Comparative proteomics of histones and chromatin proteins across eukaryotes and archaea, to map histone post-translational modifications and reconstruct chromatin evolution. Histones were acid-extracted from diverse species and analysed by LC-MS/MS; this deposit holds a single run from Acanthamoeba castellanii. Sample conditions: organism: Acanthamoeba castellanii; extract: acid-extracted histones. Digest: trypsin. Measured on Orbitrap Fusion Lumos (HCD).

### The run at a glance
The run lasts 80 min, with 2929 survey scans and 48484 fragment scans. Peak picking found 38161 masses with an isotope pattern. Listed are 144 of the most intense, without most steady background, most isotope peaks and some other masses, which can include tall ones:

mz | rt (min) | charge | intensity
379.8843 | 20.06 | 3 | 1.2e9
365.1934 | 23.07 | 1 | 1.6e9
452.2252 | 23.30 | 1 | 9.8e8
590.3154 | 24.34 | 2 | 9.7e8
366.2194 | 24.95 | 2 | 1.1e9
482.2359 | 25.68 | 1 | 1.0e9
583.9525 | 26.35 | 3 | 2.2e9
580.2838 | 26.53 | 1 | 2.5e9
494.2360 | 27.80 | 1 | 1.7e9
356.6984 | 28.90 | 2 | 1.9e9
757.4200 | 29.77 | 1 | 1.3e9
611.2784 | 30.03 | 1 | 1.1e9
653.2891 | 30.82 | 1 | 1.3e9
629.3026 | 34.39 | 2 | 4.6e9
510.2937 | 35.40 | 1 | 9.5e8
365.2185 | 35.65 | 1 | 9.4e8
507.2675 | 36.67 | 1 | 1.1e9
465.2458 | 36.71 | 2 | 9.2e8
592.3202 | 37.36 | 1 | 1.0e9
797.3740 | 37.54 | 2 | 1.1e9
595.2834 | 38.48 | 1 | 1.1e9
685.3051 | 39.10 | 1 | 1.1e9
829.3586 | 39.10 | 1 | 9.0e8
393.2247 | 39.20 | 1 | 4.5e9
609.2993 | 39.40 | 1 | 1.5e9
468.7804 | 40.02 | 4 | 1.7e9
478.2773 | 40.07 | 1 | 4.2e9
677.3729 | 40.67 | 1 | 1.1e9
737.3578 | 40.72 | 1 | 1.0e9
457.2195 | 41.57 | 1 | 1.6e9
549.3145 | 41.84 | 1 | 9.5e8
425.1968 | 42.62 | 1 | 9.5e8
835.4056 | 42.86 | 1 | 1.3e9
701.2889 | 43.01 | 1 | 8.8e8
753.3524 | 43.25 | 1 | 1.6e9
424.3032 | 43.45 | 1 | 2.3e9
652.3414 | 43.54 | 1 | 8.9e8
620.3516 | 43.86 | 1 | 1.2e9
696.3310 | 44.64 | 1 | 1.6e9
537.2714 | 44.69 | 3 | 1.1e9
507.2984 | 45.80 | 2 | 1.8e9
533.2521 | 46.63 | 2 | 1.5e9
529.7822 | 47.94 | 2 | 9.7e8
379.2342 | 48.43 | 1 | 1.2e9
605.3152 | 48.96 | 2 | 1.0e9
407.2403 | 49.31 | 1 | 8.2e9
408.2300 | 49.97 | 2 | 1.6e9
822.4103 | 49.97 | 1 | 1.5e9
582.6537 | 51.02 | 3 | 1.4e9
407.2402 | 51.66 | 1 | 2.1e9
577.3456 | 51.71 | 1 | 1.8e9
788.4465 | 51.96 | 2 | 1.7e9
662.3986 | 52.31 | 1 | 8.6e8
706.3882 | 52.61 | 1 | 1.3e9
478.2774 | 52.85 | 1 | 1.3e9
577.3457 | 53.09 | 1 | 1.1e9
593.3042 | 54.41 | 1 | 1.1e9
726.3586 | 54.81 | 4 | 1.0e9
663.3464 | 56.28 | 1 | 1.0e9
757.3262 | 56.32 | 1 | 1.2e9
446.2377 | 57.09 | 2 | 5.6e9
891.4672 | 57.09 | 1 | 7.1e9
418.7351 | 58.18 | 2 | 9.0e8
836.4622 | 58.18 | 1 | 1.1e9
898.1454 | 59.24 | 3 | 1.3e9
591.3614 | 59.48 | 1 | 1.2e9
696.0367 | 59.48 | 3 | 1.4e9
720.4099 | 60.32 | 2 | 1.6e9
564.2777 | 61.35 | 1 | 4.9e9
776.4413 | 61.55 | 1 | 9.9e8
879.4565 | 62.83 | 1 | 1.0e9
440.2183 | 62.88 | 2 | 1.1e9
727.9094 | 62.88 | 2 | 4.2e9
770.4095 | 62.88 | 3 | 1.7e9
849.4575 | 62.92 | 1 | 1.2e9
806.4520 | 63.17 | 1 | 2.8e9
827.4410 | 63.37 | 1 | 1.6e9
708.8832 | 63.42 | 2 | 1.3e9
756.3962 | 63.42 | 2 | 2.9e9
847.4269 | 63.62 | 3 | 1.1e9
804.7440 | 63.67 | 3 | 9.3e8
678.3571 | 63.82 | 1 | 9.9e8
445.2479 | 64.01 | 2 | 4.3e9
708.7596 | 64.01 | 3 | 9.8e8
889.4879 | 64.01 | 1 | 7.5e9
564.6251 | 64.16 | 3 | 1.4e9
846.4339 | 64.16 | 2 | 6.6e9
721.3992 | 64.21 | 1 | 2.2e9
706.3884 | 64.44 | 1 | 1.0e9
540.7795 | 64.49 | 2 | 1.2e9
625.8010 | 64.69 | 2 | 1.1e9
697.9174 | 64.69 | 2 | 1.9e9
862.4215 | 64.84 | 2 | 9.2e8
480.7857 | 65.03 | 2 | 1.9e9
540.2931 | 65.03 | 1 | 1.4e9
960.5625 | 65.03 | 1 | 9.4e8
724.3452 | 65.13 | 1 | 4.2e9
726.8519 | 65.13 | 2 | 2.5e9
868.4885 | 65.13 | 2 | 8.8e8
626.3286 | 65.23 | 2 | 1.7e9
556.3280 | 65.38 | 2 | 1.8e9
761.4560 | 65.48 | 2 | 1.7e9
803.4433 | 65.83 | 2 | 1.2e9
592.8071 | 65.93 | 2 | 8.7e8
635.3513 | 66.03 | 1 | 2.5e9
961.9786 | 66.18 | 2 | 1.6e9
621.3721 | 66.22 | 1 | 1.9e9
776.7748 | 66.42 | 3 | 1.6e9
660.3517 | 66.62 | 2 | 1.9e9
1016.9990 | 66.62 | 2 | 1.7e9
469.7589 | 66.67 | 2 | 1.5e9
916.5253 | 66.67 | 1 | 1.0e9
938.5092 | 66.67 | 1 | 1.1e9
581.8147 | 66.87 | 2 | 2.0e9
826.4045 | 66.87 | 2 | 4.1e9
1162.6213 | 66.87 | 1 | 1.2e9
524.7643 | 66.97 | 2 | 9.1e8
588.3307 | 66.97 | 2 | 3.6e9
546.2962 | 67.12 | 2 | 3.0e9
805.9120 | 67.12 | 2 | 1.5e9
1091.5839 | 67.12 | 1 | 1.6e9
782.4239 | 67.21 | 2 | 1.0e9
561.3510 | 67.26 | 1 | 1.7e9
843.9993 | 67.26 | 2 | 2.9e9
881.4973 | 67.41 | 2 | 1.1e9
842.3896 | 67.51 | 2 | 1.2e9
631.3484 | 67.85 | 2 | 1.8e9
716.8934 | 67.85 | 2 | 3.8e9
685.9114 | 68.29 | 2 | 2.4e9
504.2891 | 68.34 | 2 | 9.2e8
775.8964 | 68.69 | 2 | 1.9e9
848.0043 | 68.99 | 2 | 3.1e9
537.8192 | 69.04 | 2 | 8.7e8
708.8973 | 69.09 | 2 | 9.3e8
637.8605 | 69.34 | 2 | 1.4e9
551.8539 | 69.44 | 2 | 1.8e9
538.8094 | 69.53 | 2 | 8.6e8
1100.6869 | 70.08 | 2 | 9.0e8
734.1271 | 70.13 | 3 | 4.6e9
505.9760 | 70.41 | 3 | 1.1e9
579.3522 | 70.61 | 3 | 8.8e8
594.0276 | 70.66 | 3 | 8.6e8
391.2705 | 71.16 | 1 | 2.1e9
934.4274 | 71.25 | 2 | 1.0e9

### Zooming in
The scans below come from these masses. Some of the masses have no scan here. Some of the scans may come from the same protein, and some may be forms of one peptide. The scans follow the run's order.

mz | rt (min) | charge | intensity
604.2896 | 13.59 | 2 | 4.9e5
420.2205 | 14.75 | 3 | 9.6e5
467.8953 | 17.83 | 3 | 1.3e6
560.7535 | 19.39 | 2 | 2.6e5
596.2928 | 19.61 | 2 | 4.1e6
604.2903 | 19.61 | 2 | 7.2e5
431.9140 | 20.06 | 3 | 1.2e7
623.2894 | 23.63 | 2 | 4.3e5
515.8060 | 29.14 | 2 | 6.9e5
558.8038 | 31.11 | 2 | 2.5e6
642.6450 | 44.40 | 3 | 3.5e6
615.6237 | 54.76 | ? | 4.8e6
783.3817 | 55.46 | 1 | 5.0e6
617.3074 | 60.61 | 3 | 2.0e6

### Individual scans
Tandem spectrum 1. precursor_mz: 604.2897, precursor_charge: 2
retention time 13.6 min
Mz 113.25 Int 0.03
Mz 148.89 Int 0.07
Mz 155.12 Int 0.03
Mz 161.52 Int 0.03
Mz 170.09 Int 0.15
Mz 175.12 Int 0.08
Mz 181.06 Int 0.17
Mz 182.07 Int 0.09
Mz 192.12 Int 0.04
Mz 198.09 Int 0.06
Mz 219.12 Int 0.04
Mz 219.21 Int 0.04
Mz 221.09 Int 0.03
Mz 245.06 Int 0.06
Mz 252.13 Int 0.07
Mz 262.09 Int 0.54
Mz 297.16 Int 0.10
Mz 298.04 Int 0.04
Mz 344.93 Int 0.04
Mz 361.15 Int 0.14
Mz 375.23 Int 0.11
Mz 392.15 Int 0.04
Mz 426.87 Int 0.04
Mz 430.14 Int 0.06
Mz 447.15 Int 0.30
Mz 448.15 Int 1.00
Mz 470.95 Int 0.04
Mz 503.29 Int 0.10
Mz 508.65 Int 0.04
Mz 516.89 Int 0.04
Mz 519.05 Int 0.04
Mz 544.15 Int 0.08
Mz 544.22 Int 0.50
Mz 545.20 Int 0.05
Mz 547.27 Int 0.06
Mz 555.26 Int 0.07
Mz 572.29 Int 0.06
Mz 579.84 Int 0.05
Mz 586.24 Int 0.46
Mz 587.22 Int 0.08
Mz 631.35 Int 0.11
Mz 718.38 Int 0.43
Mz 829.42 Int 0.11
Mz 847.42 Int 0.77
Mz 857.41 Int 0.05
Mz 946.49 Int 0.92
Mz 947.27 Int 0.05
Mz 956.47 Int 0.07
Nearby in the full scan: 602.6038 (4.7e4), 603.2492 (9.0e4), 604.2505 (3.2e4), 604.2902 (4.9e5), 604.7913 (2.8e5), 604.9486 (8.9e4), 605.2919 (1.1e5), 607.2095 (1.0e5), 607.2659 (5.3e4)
Leading candidate: NM(+15.99)VESQQSIR
Probability correct: 99%
From: Uncharacterized protein (NVIE_021440, A0A060HSI9, Nitrososphaera viennensis)
Peak annotations: {"y8": 946.49, "y7": 847.42, "b2": 262.09, "y6": 718.38, "b3": 361.15, "y5": 631.35, "y7-H2O": 829.42, "y3": 375.23, "b3-CH4SO": 297.16, "y4": 503.29, "y1": 175.12, "b2-CH4SO": 198.09, "b2-NH3": 245.06, "precursor-CH4SO(2+)": 572.29, "y9(2+)": 547.27}

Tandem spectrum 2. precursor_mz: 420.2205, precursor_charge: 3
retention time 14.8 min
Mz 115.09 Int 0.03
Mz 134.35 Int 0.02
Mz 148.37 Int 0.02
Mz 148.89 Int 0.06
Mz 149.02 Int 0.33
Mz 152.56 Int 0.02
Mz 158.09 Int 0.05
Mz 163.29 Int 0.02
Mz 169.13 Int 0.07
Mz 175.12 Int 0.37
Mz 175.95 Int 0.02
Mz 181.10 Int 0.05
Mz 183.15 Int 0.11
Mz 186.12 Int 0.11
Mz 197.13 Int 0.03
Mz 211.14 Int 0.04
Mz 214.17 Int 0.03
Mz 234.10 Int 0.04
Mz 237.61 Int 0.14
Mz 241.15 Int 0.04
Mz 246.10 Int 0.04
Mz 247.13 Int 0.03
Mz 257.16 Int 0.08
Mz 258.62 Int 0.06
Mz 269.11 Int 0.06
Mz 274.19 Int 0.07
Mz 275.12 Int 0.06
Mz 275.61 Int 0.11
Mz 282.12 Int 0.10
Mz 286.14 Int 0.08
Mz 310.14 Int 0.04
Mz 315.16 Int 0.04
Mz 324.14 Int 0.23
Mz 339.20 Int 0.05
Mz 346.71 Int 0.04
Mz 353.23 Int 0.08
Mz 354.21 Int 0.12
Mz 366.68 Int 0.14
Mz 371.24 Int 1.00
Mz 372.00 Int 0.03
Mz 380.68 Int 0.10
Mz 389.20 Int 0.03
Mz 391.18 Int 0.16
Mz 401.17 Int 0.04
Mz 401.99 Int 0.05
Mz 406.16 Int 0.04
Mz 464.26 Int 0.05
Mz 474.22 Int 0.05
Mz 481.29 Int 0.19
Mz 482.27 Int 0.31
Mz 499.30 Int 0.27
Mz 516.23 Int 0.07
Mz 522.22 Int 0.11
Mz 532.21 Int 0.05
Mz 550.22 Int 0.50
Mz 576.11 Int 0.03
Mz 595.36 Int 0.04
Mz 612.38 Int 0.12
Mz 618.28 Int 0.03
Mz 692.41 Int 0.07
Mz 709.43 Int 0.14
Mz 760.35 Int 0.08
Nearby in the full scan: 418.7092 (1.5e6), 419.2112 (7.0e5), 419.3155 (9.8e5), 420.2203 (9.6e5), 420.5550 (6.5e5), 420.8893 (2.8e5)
Leading candidate: GSHHMPLQPVR
Probability correct: 99%
From: Fructose-1,6-bisphosphate aldolase/phosphatase (fbp, A0A060HR72, Nitrososphaera viennensis)
Peak annotations: {"y3": 371.24, "b5": 550.22, "y1": 175.12, "y4-NH3": 482.27, "y4": 499.30, "b6(2+)": 324.14, "y4-H2O": 481.29, "y6": 709.43, "y5": 612.38, "y3-NH3": 354.21, "internal PL-CO": 183.15, "b5(2+)": 275.61, "a5": 522.22, "y3(2+)": 186.12, "b7(2+)": 380.68, "b3": 282.12, "b7": 760.35, "y2-NH3": 257.16, "y3-H2O": 353.23, "y2": 274.19, "y6-NH3": 692.41, "internal PV-CO": 169.13, "internal HH": 275.12, "internal HM": 269.11, "b5-H2O": 532.21, "y1-NH3": 158.09, "internal PLQ": 339.20, "internal HHM": 406.16, "y6-NH3(2+)": 346.71, "y5-NH3": 595.36, "internal PL": 211.14, "b4-H2O": 401.17, "internal PV": 197.13, "internal HH-CO": 247.13}

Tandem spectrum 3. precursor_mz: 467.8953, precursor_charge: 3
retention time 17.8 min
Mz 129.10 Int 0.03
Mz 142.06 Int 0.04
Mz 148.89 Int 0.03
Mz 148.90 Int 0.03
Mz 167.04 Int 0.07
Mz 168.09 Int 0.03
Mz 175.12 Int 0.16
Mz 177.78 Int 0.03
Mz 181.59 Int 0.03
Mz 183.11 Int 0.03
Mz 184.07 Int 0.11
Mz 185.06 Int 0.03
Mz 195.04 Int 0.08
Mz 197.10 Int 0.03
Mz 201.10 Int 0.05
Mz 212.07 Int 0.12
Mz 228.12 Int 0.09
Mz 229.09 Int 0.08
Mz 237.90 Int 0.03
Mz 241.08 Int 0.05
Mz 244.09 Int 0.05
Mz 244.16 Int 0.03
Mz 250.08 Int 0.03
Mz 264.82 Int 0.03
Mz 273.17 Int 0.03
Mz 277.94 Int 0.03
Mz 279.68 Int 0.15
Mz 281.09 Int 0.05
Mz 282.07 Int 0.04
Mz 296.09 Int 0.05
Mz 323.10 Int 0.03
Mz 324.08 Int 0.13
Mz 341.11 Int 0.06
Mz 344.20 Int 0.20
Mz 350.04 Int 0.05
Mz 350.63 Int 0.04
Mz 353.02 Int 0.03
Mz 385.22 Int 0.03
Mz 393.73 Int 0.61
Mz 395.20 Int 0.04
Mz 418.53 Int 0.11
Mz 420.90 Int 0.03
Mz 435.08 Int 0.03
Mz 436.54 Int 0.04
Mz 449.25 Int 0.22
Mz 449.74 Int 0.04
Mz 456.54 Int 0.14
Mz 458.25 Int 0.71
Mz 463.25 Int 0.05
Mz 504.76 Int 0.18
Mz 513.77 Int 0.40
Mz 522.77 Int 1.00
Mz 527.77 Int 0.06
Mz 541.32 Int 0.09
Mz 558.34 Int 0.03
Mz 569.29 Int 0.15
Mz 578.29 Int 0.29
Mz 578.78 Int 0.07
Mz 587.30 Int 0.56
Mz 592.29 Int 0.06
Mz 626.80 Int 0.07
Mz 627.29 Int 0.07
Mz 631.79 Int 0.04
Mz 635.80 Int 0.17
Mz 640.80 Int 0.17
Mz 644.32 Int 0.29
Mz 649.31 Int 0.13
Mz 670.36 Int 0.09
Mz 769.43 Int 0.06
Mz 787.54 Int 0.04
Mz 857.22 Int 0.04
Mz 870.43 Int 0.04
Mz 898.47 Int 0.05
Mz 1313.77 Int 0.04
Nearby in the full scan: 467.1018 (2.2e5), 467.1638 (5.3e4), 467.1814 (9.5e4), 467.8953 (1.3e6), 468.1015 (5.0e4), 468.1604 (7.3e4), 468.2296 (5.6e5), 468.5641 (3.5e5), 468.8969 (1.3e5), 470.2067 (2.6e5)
Leading candidate: NNEEEVENLRR
Probability correct: 99%
From: Putative phosphate transport regulator (NVIE_0472, A0A060HGD1, Nitrososphaera viennensis)
Peak annotations: {"y8(2+)": 522.77, "y7(2+)": 458.25, "y6(2+)": 393.73, "y9(2+)": 587.30, "y8-H2O(2+)": 513.77, "y10(2+)": 644.32, "y9-H2O(2+)": 578.29, "y7-H2O(2+)": 449.25, "y5(2+)": 344.20, "y10-NH3(2+)": 635.80, "y1": 175.12, "y4(2+)": 279.68, "b2-NH3": 212.07, "y4-NH3": 541.32, "y5-NH3": 670.36, "b2": 229.09, "y9-NH3(2+)": 578.78, "b3-NH3": 341.11, "y6-NH3": 769.43, "y7-NH3": 898.47, "internal NE": 244.09, "a2": 201.10, "y7-NH3(2+)": 449.74, "y4": 558.34, "y6-NH3(2+)": 385.22}

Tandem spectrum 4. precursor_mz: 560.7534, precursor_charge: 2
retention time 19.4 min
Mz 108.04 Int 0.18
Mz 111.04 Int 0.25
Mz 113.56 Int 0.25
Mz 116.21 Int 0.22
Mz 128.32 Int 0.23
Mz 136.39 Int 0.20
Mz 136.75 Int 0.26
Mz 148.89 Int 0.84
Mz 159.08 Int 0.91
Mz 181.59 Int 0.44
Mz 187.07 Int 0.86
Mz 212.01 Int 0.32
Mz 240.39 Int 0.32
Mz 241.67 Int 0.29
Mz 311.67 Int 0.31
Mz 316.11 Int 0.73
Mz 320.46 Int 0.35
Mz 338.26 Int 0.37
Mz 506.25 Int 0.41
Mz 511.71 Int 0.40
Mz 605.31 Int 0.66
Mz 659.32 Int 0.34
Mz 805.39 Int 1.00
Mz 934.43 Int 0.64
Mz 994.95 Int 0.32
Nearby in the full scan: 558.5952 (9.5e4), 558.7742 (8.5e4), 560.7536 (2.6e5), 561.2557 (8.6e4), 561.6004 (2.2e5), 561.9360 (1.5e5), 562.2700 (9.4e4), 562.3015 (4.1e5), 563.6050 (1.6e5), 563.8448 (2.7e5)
Leading candidate: DAEAEVEETK
Probability correct: 80%
From: DNA-directed RNA polymerase subunit Rpo6 (rpoK, A0A060HNC6, Nitrososphaera viennensis), if the peptide is right
Peak annotations: {"y7": 805.39, "a2": 159.08, "b2": 187.07, "b3": 316.11, "y5": 605.31, "y8": 934.43, "y4": 506.25}

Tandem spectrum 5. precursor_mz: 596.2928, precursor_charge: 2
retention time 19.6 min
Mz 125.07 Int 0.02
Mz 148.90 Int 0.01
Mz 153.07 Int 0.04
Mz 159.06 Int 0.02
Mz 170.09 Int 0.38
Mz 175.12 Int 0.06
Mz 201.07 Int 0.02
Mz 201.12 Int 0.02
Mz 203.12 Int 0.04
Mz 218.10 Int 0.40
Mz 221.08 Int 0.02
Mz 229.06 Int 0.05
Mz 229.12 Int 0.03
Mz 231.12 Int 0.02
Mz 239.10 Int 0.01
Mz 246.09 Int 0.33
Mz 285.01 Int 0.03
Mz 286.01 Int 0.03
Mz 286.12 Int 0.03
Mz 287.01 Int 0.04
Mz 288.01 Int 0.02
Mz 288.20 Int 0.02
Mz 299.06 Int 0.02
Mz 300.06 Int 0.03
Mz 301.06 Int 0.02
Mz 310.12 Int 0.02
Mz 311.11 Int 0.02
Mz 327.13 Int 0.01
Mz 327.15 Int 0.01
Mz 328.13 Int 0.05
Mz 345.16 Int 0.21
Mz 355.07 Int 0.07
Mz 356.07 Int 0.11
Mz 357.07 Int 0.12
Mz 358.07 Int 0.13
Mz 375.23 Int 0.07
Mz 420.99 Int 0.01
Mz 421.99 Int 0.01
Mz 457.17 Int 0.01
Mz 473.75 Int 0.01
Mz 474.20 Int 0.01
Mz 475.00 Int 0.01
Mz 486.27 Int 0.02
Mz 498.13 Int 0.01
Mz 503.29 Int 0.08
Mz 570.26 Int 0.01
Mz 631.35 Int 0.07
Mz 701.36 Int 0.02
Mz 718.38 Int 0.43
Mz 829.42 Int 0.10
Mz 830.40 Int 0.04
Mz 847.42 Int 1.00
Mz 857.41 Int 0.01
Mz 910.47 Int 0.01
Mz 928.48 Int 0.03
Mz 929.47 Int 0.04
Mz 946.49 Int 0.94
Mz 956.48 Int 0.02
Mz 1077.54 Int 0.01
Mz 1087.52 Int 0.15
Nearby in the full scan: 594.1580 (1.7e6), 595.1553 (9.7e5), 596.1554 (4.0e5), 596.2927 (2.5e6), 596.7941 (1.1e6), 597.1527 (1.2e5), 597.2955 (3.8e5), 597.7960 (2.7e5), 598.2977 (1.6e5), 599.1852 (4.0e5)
Relative to scan 1, this peptide measures about 15.99 Da lighter. Shared peaks include scan 1's y1, y3, y4, y5, y6, y7 and y8. Shifted by that mass: scan 1's b2 to 246.09, b3 to 345.16.
Leading candidate: NMVESQQSIR
Probability correct: 99%
From: Uncharacterized protein (NVIE_021440, A0A060HSI9, Nitrososphaera viennensis)
Peak annotations: {"y7": 847.42, "y8": 946.49, "y6": 718.38, "a2": 218.10, "b2": 246.09, "b3": 345.16, "y7-H2O": 829.42, "y4": 503.29, "y5": 631.35, "y3": 375.23, "y1": 175.12, "b2-NH3": 229.06, "b3-NH3": 328.13, "internal MV-CO": 203.12, "y7-NH3": 830.40, "y8-NH3": 929.47, "internal VE": 229.12, "y8-H2O": 928.48, "y6-NH3": 701.36, "internal SI": 201.12, "y4-NH3": 486.27, "internal MV": 231.12, "y2": 288.20, "b4-NH3": 457.17, "b3-H2O": 327.15, "y8(2+)": 473.75, "b4": 474.20, "y9": 1077.54}

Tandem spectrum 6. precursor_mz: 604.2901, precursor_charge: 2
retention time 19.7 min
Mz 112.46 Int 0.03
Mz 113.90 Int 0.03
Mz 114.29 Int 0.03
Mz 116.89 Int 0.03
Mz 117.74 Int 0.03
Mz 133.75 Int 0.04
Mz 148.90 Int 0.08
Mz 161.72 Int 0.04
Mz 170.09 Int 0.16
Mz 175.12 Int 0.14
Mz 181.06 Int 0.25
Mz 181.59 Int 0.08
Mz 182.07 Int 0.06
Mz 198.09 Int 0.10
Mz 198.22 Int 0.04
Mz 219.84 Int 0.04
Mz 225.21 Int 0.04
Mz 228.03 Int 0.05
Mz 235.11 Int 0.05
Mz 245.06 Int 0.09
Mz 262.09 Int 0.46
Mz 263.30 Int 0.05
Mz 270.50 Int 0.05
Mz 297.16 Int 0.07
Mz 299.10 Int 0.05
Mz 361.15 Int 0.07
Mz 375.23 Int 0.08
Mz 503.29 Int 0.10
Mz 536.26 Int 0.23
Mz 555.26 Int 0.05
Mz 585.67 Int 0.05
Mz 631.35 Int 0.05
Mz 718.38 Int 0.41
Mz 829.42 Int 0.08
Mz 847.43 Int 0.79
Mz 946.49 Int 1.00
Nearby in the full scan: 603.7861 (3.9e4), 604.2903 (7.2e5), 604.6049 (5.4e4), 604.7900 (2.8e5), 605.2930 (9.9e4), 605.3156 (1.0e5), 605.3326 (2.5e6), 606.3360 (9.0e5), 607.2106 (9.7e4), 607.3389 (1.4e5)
Same precursor as scan 1, but 6 min later. Recurring here: that scan's b3, y1, y3, y4, y5, y6, y7 and y8.
Leading candidate: NM(+15.99)VESQQSIR
Probability correct: 99%
From: Uncharacterized protein (NVIE_021440, A0A060HSI9, Nitrososphaera viennensis)
Peak annotations: {"y8": 946.49, "y7": 847.43, "b2": 262.09, "y6": 718.38, "y1": 175.12, "b2-CH4SO": 198.09, "y4": 503.29, "b2-NH3": 245.06, "y3": 375.23, "y7-H2O": 829.42, "b3": 361.15, "b3-CH4SO": 297.16, "y5": 631.35}

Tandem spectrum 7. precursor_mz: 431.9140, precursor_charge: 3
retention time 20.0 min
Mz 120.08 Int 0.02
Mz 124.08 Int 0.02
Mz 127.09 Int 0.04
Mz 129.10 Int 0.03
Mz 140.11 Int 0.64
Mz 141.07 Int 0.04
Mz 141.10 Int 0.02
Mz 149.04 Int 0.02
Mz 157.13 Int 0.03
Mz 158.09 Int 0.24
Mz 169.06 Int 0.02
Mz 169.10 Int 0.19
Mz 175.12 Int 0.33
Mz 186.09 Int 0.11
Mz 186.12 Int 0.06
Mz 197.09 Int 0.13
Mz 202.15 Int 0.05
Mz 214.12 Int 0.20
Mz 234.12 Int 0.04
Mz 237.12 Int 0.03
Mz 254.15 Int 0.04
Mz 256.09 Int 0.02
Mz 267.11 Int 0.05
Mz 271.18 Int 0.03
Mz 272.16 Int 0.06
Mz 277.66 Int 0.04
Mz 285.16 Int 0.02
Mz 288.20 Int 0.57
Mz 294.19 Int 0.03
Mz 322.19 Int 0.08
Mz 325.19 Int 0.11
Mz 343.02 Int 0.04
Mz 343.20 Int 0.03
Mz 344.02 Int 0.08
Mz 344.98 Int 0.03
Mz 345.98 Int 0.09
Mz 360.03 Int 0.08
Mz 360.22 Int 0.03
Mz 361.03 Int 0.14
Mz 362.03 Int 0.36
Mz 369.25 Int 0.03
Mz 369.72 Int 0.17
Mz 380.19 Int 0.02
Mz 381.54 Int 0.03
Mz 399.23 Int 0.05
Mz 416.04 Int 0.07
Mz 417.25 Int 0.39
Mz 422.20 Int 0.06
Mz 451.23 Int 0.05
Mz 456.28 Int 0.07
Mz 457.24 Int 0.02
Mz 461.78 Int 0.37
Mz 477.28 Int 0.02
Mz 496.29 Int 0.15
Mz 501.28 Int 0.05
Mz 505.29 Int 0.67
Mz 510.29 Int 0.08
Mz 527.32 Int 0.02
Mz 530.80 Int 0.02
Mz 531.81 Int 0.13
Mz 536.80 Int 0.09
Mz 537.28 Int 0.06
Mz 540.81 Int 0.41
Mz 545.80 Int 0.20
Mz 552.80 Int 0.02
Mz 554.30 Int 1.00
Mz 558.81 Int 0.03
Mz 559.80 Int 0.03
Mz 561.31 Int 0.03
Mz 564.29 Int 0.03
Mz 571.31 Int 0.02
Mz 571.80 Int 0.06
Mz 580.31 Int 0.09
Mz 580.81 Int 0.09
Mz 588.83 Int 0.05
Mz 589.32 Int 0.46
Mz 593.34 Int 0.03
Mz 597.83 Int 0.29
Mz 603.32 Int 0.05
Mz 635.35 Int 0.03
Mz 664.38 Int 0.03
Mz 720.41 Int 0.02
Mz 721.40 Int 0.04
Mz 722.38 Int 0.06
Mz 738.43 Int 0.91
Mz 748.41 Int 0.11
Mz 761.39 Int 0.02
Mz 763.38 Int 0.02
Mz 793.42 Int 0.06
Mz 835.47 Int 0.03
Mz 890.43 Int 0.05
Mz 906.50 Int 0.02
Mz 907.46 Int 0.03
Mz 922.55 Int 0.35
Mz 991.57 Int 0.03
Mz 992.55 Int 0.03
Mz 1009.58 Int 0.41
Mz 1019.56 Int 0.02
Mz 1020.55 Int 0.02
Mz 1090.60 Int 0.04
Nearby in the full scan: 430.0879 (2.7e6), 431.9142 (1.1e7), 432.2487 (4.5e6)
Leading candidate: VNASK(+56.03)K(+56.03)HEIR
Probability correct: 90%
From: 30S ribosomal protein S3ae (rps3ae, A0A060HH27, Nitrososphaera viennensis)
Peak annotations: {"y4": 554.30, "y5": 738.43, "y7(2+)": 505.29, "y2": 288.20, "y9-NH3(2+)": 589.32, "y7": 1009.58, "y8(2+)": 540.81, "y3": 417.25, "y6(2+)": 461.78, "y6": 922.55, "y1": 175.12, "y9(2+)": 597.83, "y1-NH3": 158.09, "b2": 214.12, "y5(2+)": 369.72, "y7-H2O(2+)": 496.29, "y8-H2O(2+)": 531.81, "b2-NH3": 197.09, "internal ASK(+56.03)-H2O": 325.19, "internal NA": 186.09, "internal K(+56.03)H": 322.19, "internal SK(+56.03)K(+56.03)": 456.28, "internal SK(+56.03)": 272.16, "a2": 186.12, "y4-NH3": 537.28, "internal HE": 267.11, "y3-H2O": 399.23, "y9-H2O(2+)": 588.83, "internal K(+56.03)HE": 451.23, "internal SK(+56.03)-H2O": 254.15, "y4(2+)": 277.66, "y5-NH3": 721.40, "y7-H2O": 991.57, "internal K(+56.03)K(+56.03)": 369.25, "y7-NH3": 992.55, "internal SK(+56.03)K(+56.03)H": 593.34, "internal ASK(+56.03)": 343.20, "internal K(+56.03)K(+56.03)HE": 635.35, "internal K(+56.03)H-CO": 294.19, "y2-NH3": 271.18, "b3": 285.16, "internal NASK(+56.03)": 457.24, "internal ASK(+56.03)K(+56.03)": 527.32, "y5-H2O": 720.41, "internal HEI": 380.19}

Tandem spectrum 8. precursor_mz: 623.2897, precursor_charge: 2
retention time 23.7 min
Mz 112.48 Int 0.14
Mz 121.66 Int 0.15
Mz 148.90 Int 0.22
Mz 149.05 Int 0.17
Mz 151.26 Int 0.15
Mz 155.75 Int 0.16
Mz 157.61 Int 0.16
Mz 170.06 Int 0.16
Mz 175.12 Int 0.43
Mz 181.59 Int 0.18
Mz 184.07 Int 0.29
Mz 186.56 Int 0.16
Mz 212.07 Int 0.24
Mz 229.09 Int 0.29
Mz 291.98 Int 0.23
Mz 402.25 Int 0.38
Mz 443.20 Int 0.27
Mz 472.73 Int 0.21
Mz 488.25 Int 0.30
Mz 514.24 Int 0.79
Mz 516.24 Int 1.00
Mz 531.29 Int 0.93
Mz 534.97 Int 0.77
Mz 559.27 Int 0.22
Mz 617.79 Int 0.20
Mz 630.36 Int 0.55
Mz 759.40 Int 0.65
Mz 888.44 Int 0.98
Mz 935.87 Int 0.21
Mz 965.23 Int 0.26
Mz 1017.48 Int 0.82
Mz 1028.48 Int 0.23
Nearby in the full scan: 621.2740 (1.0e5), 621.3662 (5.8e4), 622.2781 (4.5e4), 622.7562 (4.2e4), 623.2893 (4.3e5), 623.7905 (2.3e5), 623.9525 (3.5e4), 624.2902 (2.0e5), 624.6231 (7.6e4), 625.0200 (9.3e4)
Against scan 3, the neutral mass is about 156.10 Da lighter. The peaks in common include scan 3's b2 and y1. Shifted by that mass: scan 3's y4 to 402.25 (y3 here).
Leading candidate: NNEEEVENLR
Probability correct: 99%
From: Putative phosphate transport regulator (NVIE_0472, A0A060HGD1, Nitrososphaera viennensis)
Peak annotations: {"y7": 888.44, "y4": 531.29, "y8": 1017.48, "y6": 759.40, "y5": 630.36, "y1": 175.12, "y3": 402.25, "b2": 229.09, "b2-NH3": 212.07}

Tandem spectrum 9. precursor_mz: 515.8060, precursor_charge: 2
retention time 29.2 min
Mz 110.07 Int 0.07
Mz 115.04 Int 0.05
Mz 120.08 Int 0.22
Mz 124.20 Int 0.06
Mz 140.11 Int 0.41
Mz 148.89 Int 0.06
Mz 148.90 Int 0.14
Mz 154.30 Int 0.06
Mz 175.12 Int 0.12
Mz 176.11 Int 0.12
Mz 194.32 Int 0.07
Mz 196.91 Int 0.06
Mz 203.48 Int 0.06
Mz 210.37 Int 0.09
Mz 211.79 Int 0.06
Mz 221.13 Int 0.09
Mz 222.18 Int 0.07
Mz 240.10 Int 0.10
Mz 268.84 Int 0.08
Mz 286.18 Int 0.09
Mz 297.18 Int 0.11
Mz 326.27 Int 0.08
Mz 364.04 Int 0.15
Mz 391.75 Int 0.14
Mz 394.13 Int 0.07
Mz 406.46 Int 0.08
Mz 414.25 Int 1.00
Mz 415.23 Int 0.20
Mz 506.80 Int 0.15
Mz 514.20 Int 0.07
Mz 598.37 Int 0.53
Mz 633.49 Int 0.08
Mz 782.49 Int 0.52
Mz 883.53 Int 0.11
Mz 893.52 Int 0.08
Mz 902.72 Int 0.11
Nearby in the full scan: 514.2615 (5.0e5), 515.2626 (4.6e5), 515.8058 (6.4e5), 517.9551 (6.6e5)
Leading candidate: FTK(+56.03)K(+56.03)PAAR
Probability correct: 90%
From: DNA-directed RNA polymerase subunit Rpo6 (rpoK, A0A060HNC6, Nitrososphaera viennensis)
Peak annotations: {"y4": 414.25, "y5": 598.37, "y6": 782.49, "imm F": 120.08, "b3-H2O": 415.23, "precursor-H2O(2+)": 506.80, "y6(2+)": 391.75, "y1": 175.12, "y7": 883.53, "a2": 221.13, "internal TK(+56.03)": 286.18}

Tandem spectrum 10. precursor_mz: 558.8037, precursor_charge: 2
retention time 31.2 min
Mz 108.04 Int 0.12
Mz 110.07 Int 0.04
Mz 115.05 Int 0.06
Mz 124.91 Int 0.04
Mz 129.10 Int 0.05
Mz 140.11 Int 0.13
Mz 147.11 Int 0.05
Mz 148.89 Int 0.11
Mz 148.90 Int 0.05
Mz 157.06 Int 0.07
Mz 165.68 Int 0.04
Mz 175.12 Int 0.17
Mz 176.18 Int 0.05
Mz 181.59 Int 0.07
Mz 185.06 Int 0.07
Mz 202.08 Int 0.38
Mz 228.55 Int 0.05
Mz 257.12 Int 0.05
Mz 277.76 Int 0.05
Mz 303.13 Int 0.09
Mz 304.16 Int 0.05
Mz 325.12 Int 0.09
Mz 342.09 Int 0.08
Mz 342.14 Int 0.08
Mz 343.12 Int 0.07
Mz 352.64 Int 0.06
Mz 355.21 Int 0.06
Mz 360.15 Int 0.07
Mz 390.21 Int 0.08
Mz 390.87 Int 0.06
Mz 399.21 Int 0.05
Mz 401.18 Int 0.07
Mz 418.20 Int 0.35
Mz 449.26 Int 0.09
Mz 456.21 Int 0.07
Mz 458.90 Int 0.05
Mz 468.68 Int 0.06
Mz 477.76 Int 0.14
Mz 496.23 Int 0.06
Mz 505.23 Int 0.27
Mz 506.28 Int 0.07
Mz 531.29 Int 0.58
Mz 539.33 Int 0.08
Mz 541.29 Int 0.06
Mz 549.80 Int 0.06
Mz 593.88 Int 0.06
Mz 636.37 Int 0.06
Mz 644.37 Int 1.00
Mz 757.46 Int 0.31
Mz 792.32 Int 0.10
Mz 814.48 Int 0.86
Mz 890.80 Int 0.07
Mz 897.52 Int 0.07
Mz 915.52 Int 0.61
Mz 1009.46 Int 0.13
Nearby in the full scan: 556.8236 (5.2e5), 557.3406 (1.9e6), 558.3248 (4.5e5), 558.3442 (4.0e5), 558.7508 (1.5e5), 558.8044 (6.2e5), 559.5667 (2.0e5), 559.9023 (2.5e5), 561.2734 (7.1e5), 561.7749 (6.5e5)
Leading candidate: SNTGLLINER
Probability correct: 99%
From: Fructose-1,6-bisphosphate aldolase/phosphatase (fbp, A0A060HR72, Nitrososphaera viennensis)
Peak annotations: {"y5": 644.37, "y7": 814.48, "y8": 915.52, "y4": 531.29, "b2": 202.08, "y3": 418.20, "y6": 757.46, "y1": 175.12, "b3": 303.13, "y8-H2O(2+)": 449.26, "b4-H2O": 342.14, "b2-NH3": 185.06, "b4-NH3": 343.12, "y8-H2O": 897.52, "y9-H2O(2+)": 506.28, "y3-NH3": 401.18, "b5-NH3": 456.21, "b4": 360.15, "precursor-H2O(2+)": 549.80, "y2": 304.16}

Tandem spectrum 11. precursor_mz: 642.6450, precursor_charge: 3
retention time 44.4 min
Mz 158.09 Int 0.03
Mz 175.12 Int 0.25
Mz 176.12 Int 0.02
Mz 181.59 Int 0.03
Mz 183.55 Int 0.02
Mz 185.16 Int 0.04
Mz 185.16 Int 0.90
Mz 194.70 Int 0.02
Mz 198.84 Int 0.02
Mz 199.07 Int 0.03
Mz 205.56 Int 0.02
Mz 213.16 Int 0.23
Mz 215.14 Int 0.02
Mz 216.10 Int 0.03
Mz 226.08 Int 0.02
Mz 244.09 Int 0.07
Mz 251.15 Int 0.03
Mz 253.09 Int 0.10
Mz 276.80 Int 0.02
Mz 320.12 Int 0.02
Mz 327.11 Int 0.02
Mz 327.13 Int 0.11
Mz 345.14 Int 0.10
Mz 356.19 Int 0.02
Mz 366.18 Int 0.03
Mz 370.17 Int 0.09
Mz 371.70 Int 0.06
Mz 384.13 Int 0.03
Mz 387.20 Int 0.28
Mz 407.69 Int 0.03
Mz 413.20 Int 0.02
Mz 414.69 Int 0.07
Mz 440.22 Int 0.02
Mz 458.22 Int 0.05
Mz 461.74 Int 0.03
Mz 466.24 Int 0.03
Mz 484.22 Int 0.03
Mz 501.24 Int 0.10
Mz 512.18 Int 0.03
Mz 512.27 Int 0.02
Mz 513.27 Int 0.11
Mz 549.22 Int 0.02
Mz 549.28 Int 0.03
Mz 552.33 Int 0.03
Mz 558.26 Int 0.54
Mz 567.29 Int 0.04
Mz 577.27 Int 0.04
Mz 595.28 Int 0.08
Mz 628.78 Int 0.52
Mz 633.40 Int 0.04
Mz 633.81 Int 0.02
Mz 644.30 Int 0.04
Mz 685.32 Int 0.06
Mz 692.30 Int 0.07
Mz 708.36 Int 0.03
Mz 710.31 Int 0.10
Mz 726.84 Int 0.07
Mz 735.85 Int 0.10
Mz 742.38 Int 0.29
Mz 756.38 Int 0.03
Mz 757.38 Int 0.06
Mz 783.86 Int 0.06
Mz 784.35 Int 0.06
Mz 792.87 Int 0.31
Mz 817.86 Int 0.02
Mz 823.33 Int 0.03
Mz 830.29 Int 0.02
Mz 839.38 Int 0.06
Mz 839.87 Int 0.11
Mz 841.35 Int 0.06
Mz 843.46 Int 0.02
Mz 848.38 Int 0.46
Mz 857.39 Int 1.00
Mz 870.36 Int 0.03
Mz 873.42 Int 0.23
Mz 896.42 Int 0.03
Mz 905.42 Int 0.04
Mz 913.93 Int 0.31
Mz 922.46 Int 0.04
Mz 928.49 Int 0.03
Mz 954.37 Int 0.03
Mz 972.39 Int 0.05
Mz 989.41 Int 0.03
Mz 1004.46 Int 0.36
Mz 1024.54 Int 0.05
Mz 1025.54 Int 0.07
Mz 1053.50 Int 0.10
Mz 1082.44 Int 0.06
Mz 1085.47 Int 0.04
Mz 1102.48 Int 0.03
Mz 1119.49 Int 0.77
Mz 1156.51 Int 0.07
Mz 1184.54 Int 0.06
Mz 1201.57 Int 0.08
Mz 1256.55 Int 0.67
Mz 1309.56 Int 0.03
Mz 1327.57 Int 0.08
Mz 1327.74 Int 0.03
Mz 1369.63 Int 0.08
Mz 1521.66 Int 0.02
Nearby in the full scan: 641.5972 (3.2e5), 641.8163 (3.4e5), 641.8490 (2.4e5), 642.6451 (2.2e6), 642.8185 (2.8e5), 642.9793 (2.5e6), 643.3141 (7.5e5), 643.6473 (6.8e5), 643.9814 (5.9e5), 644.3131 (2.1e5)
Leading candidate: VIENTLHDMMK(+56.03)GNPDR
Probability correct: 90%
From: 30S ribosomal protein S3ae (rps3ae, A0A060HH27, Nitrososphaera viennensis)
Peak annotations: {"y14(2+)": 857.39, "a2": 185.16, "y9": 1119.49, "y10": 1256.55, "y5": 558.26, "y10(2+)": 628.78, "y14-H2O(2+)": 848.38, "y8": 1004.46, "y15(2+)": 913.93, "y13(2+)": 792.87, "y6": 742.38, "y3": 387.20, "y1": 175.12, "y7": 873.42, "b2": 213.16, "internal NPD": 327.13, "y4": 501.24, "y12(2+)": 735.85, "internal ENT": 345.14, "internal HD": 253.09, "b9": 1053.50, "y3-NH3": 370.17, "y11": 1369.63, "internal EN": 244.09, "y12-H2O(2+)": 726.84, "b10": 1184.54, "y11(2+)": 685.32, "y13-H2O(2+)": 783.86, "y6(2+)": 371.70, "y13-NH3(2+)": 784.35, "internal IENT": 458.22, "b8": 922.46, "y15-NH3(2+)": 905.42, "y4-NH3": 484.22, "internal LHD": 366.18, "internal NT": 216.10, "internal LH": 251.15, "b8(2+)": 461.74, "y1-NH3": 158.09, "internal HDM": 384.13, "internal NTLH": 466.24, "internal TL": 215.14, "internal K(+56.03)GN": 356.19, "internal EN-H2O": 226.08}

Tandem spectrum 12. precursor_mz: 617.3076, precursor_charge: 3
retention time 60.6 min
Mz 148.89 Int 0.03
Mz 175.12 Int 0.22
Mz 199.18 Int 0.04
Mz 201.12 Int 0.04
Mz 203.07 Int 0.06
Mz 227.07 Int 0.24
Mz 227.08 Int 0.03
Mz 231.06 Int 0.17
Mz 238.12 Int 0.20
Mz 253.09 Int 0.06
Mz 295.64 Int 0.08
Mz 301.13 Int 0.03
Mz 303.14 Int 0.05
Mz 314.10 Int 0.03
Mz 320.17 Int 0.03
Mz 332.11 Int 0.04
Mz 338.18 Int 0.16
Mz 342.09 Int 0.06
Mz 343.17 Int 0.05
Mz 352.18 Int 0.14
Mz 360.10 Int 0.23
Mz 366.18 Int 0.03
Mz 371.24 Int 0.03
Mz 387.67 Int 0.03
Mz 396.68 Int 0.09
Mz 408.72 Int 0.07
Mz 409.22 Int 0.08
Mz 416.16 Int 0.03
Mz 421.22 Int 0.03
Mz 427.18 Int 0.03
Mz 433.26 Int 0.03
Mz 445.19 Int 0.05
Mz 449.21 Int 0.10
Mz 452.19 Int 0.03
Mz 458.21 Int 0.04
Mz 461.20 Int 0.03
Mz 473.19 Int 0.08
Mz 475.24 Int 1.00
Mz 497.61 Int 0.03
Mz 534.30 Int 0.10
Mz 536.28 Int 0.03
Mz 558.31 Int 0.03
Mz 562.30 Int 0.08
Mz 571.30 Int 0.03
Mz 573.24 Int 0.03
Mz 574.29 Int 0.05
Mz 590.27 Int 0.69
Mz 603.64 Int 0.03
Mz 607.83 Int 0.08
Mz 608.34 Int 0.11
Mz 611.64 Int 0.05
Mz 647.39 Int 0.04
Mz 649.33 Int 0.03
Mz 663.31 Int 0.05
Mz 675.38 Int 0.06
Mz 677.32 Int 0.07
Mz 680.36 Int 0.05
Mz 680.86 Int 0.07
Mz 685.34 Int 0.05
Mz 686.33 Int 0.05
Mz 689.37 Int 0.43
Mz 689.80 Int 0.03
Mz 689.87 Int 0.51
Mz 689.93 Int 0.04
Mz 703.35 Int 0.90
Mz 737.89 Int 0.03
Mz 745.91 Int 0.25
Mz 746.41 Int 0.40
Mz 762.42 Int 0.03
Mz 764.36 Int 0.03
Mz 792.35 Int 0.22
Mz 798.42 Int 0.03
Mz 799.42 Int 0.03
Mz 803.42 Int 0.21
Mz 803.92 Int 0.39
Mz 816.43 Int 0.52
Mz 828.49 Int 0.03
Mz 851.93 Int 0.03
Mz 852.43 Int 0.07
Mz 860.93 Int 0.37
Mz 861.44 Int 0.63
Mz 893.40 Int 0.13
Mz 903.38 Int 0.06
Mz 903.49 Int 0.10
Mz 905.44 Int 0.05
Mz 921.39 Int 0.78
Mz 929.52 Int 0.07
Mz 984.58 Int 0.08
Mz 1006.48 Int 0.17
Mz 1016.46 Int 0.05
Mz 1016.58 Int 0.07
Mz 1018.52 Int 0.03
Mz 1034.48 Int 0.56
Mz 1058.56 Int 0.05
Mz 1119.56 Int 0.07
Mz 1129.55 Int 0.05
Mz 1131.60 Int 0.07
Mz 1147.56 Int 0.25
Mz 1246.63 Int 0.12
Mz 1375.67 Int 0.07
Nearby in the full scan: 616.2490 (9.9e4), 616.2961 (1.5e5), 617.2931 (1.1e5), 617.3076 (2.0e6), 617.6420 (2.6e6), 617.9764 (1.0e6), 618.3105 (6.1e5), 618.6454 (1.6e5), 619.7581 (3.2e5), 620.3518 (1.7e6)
Leading candidate: (+42.01)-SDDIYREIILDHYR
Probability correct: 99%
From: SUF system FeS cluster assembly protein (nifU, A0A060HJP3, Nitrososphaera viennensis)
Peak annotations: {"y3": 475.24, "y5": 703.35, "b7": 921.39, "y4": 590.27, "y13(2+) 13C": 861.44, "b8": 1034.48, "y6": 816.43, "y10(2+) 13C": 689.87, "y10(2+)": 689.37, "y11(2+) 13C": 746.41, "y12(2+) 13C": 803.92, "y13(2+)": 860.93, "y11(2+)": 745.91, "b9": 1147.56, "b2-H2O": 227.07, "b3": 360.10, "b6": 792.35, "y1": 175.12, "y12(2+)": 803.42, "y3(2+)": 238.12, "internal DD": 231.06, "a8": 1006.48, "y2": 338.18, "y5(2+)": 352.18, "a7": 893.40, "y9(2+) 13C": 608.34, "internal YRE": 449.21, "b6(2+)": 396.68, "b4": 473.19, "y9(2+)": 607.83, "y4(2+)": 295.64, "internal IYRE": 562.30, "y13-NH3(2+)": 852.43, "a9": 1119.56, "y6(2+)": 408.72, "y7": 929.52, "y10-NH3(2+)": 680.86, "b11": 1375.67, "b7-H2O": 903.38, "internal DD-CO": 203.07, "internal DH": 253.09, "b3-H2O": 342.09, "b8-H2O": 1016.46, "y13(3+)": 574.29, "y5-H2O(2+)": 343.17, "y5-NH3": 686.33, "y5-H2O": 685.34, "y10-H2O(2+)": 680.36, "a4": 445.19, "y8": 1058.56, "b9-H2O": 1129.55, "y3-NH3": 458.21, "a3": 332.11, "y13-H2O(2+)": 851.93, "y11(3+)": 497.61, "b7-H2O(2+)": 452.19, "y4-NH3": 573.24, "b7(2+)": 461.20, "a6": 764.36, "internal IYR": 433.26, "y6-H2O": 798.42, "internal LDH": 366.18, "b6-H2O(2+)": 387.67, "internal DHY": 416.16, "y2-H2O": 320.17, "internal HY": 301.13}

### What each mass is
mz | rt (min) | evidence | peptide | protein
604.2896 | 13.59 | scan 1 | NM(+15.99)VESQQSIR | Uncharacterized protein (A0A060HSI9)
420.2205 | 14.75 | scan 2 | GSHHMPLQPVR | fbp
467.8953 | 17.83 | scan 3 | NNEEEVENLRR | Putative phosphate transport regulator (A0A060HGD1)
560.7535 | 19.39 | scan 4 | DAEAEVEETK (uncertain) | rpoK, if the peptide is right
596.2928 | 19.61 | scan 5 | NMVESQQSIR | Uncharacterized protein (A0A060HSI9)
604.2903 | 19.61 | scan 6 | NM(+15.99)VESQQSIR | Uncharacterized protein (A0A060HSI9)
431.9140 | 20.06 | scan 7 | VNASK(+56.03)K(+56.03)HEIR | rps3ae
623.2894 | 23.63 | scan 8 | NNEEEVENLR | Putative phosphate transport regulator (A0A060HGD1)
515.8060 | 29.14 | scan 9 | FTK(+56.03)K(+56.03)PAAR | rpoK
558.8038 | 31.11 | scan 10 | SNTGLLINER | fbp
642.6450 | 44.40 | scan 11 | VIENTLHDMMK(+56.03)GNPDR | rps3ae
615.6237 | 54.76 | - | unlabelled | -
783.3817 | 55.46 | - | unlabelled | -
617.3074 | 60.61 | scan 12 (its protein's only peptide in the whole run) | (+42.01)-SDDIYREIILDHYR | nifU (rests on one peptide)

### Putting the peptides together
- Scans 2 and 10: 2 peptides of Fructose-1,6-bisphosphate aldolase/phosphatase (fbp, A0A060HR72, Nitrososphaera viennensis). These scans cover residues 150-159 and 265-275 of its 374 residues.
- Scans 3 and 8: 2 peptides of Putative phosphate transport regulator (NVIE_0472, A0A060HGD1, Nitrososphaera viennensis). These scans cover residues 56-66 of its 217 residues.
- Scans 7 and 11: 2 peptides of 30S ribosomal protein S3ae (rps3ae, A0A060HH27, Nitrososphaera viennensis). These scans cover residues 50-65 and 137-146 of its 234 residues.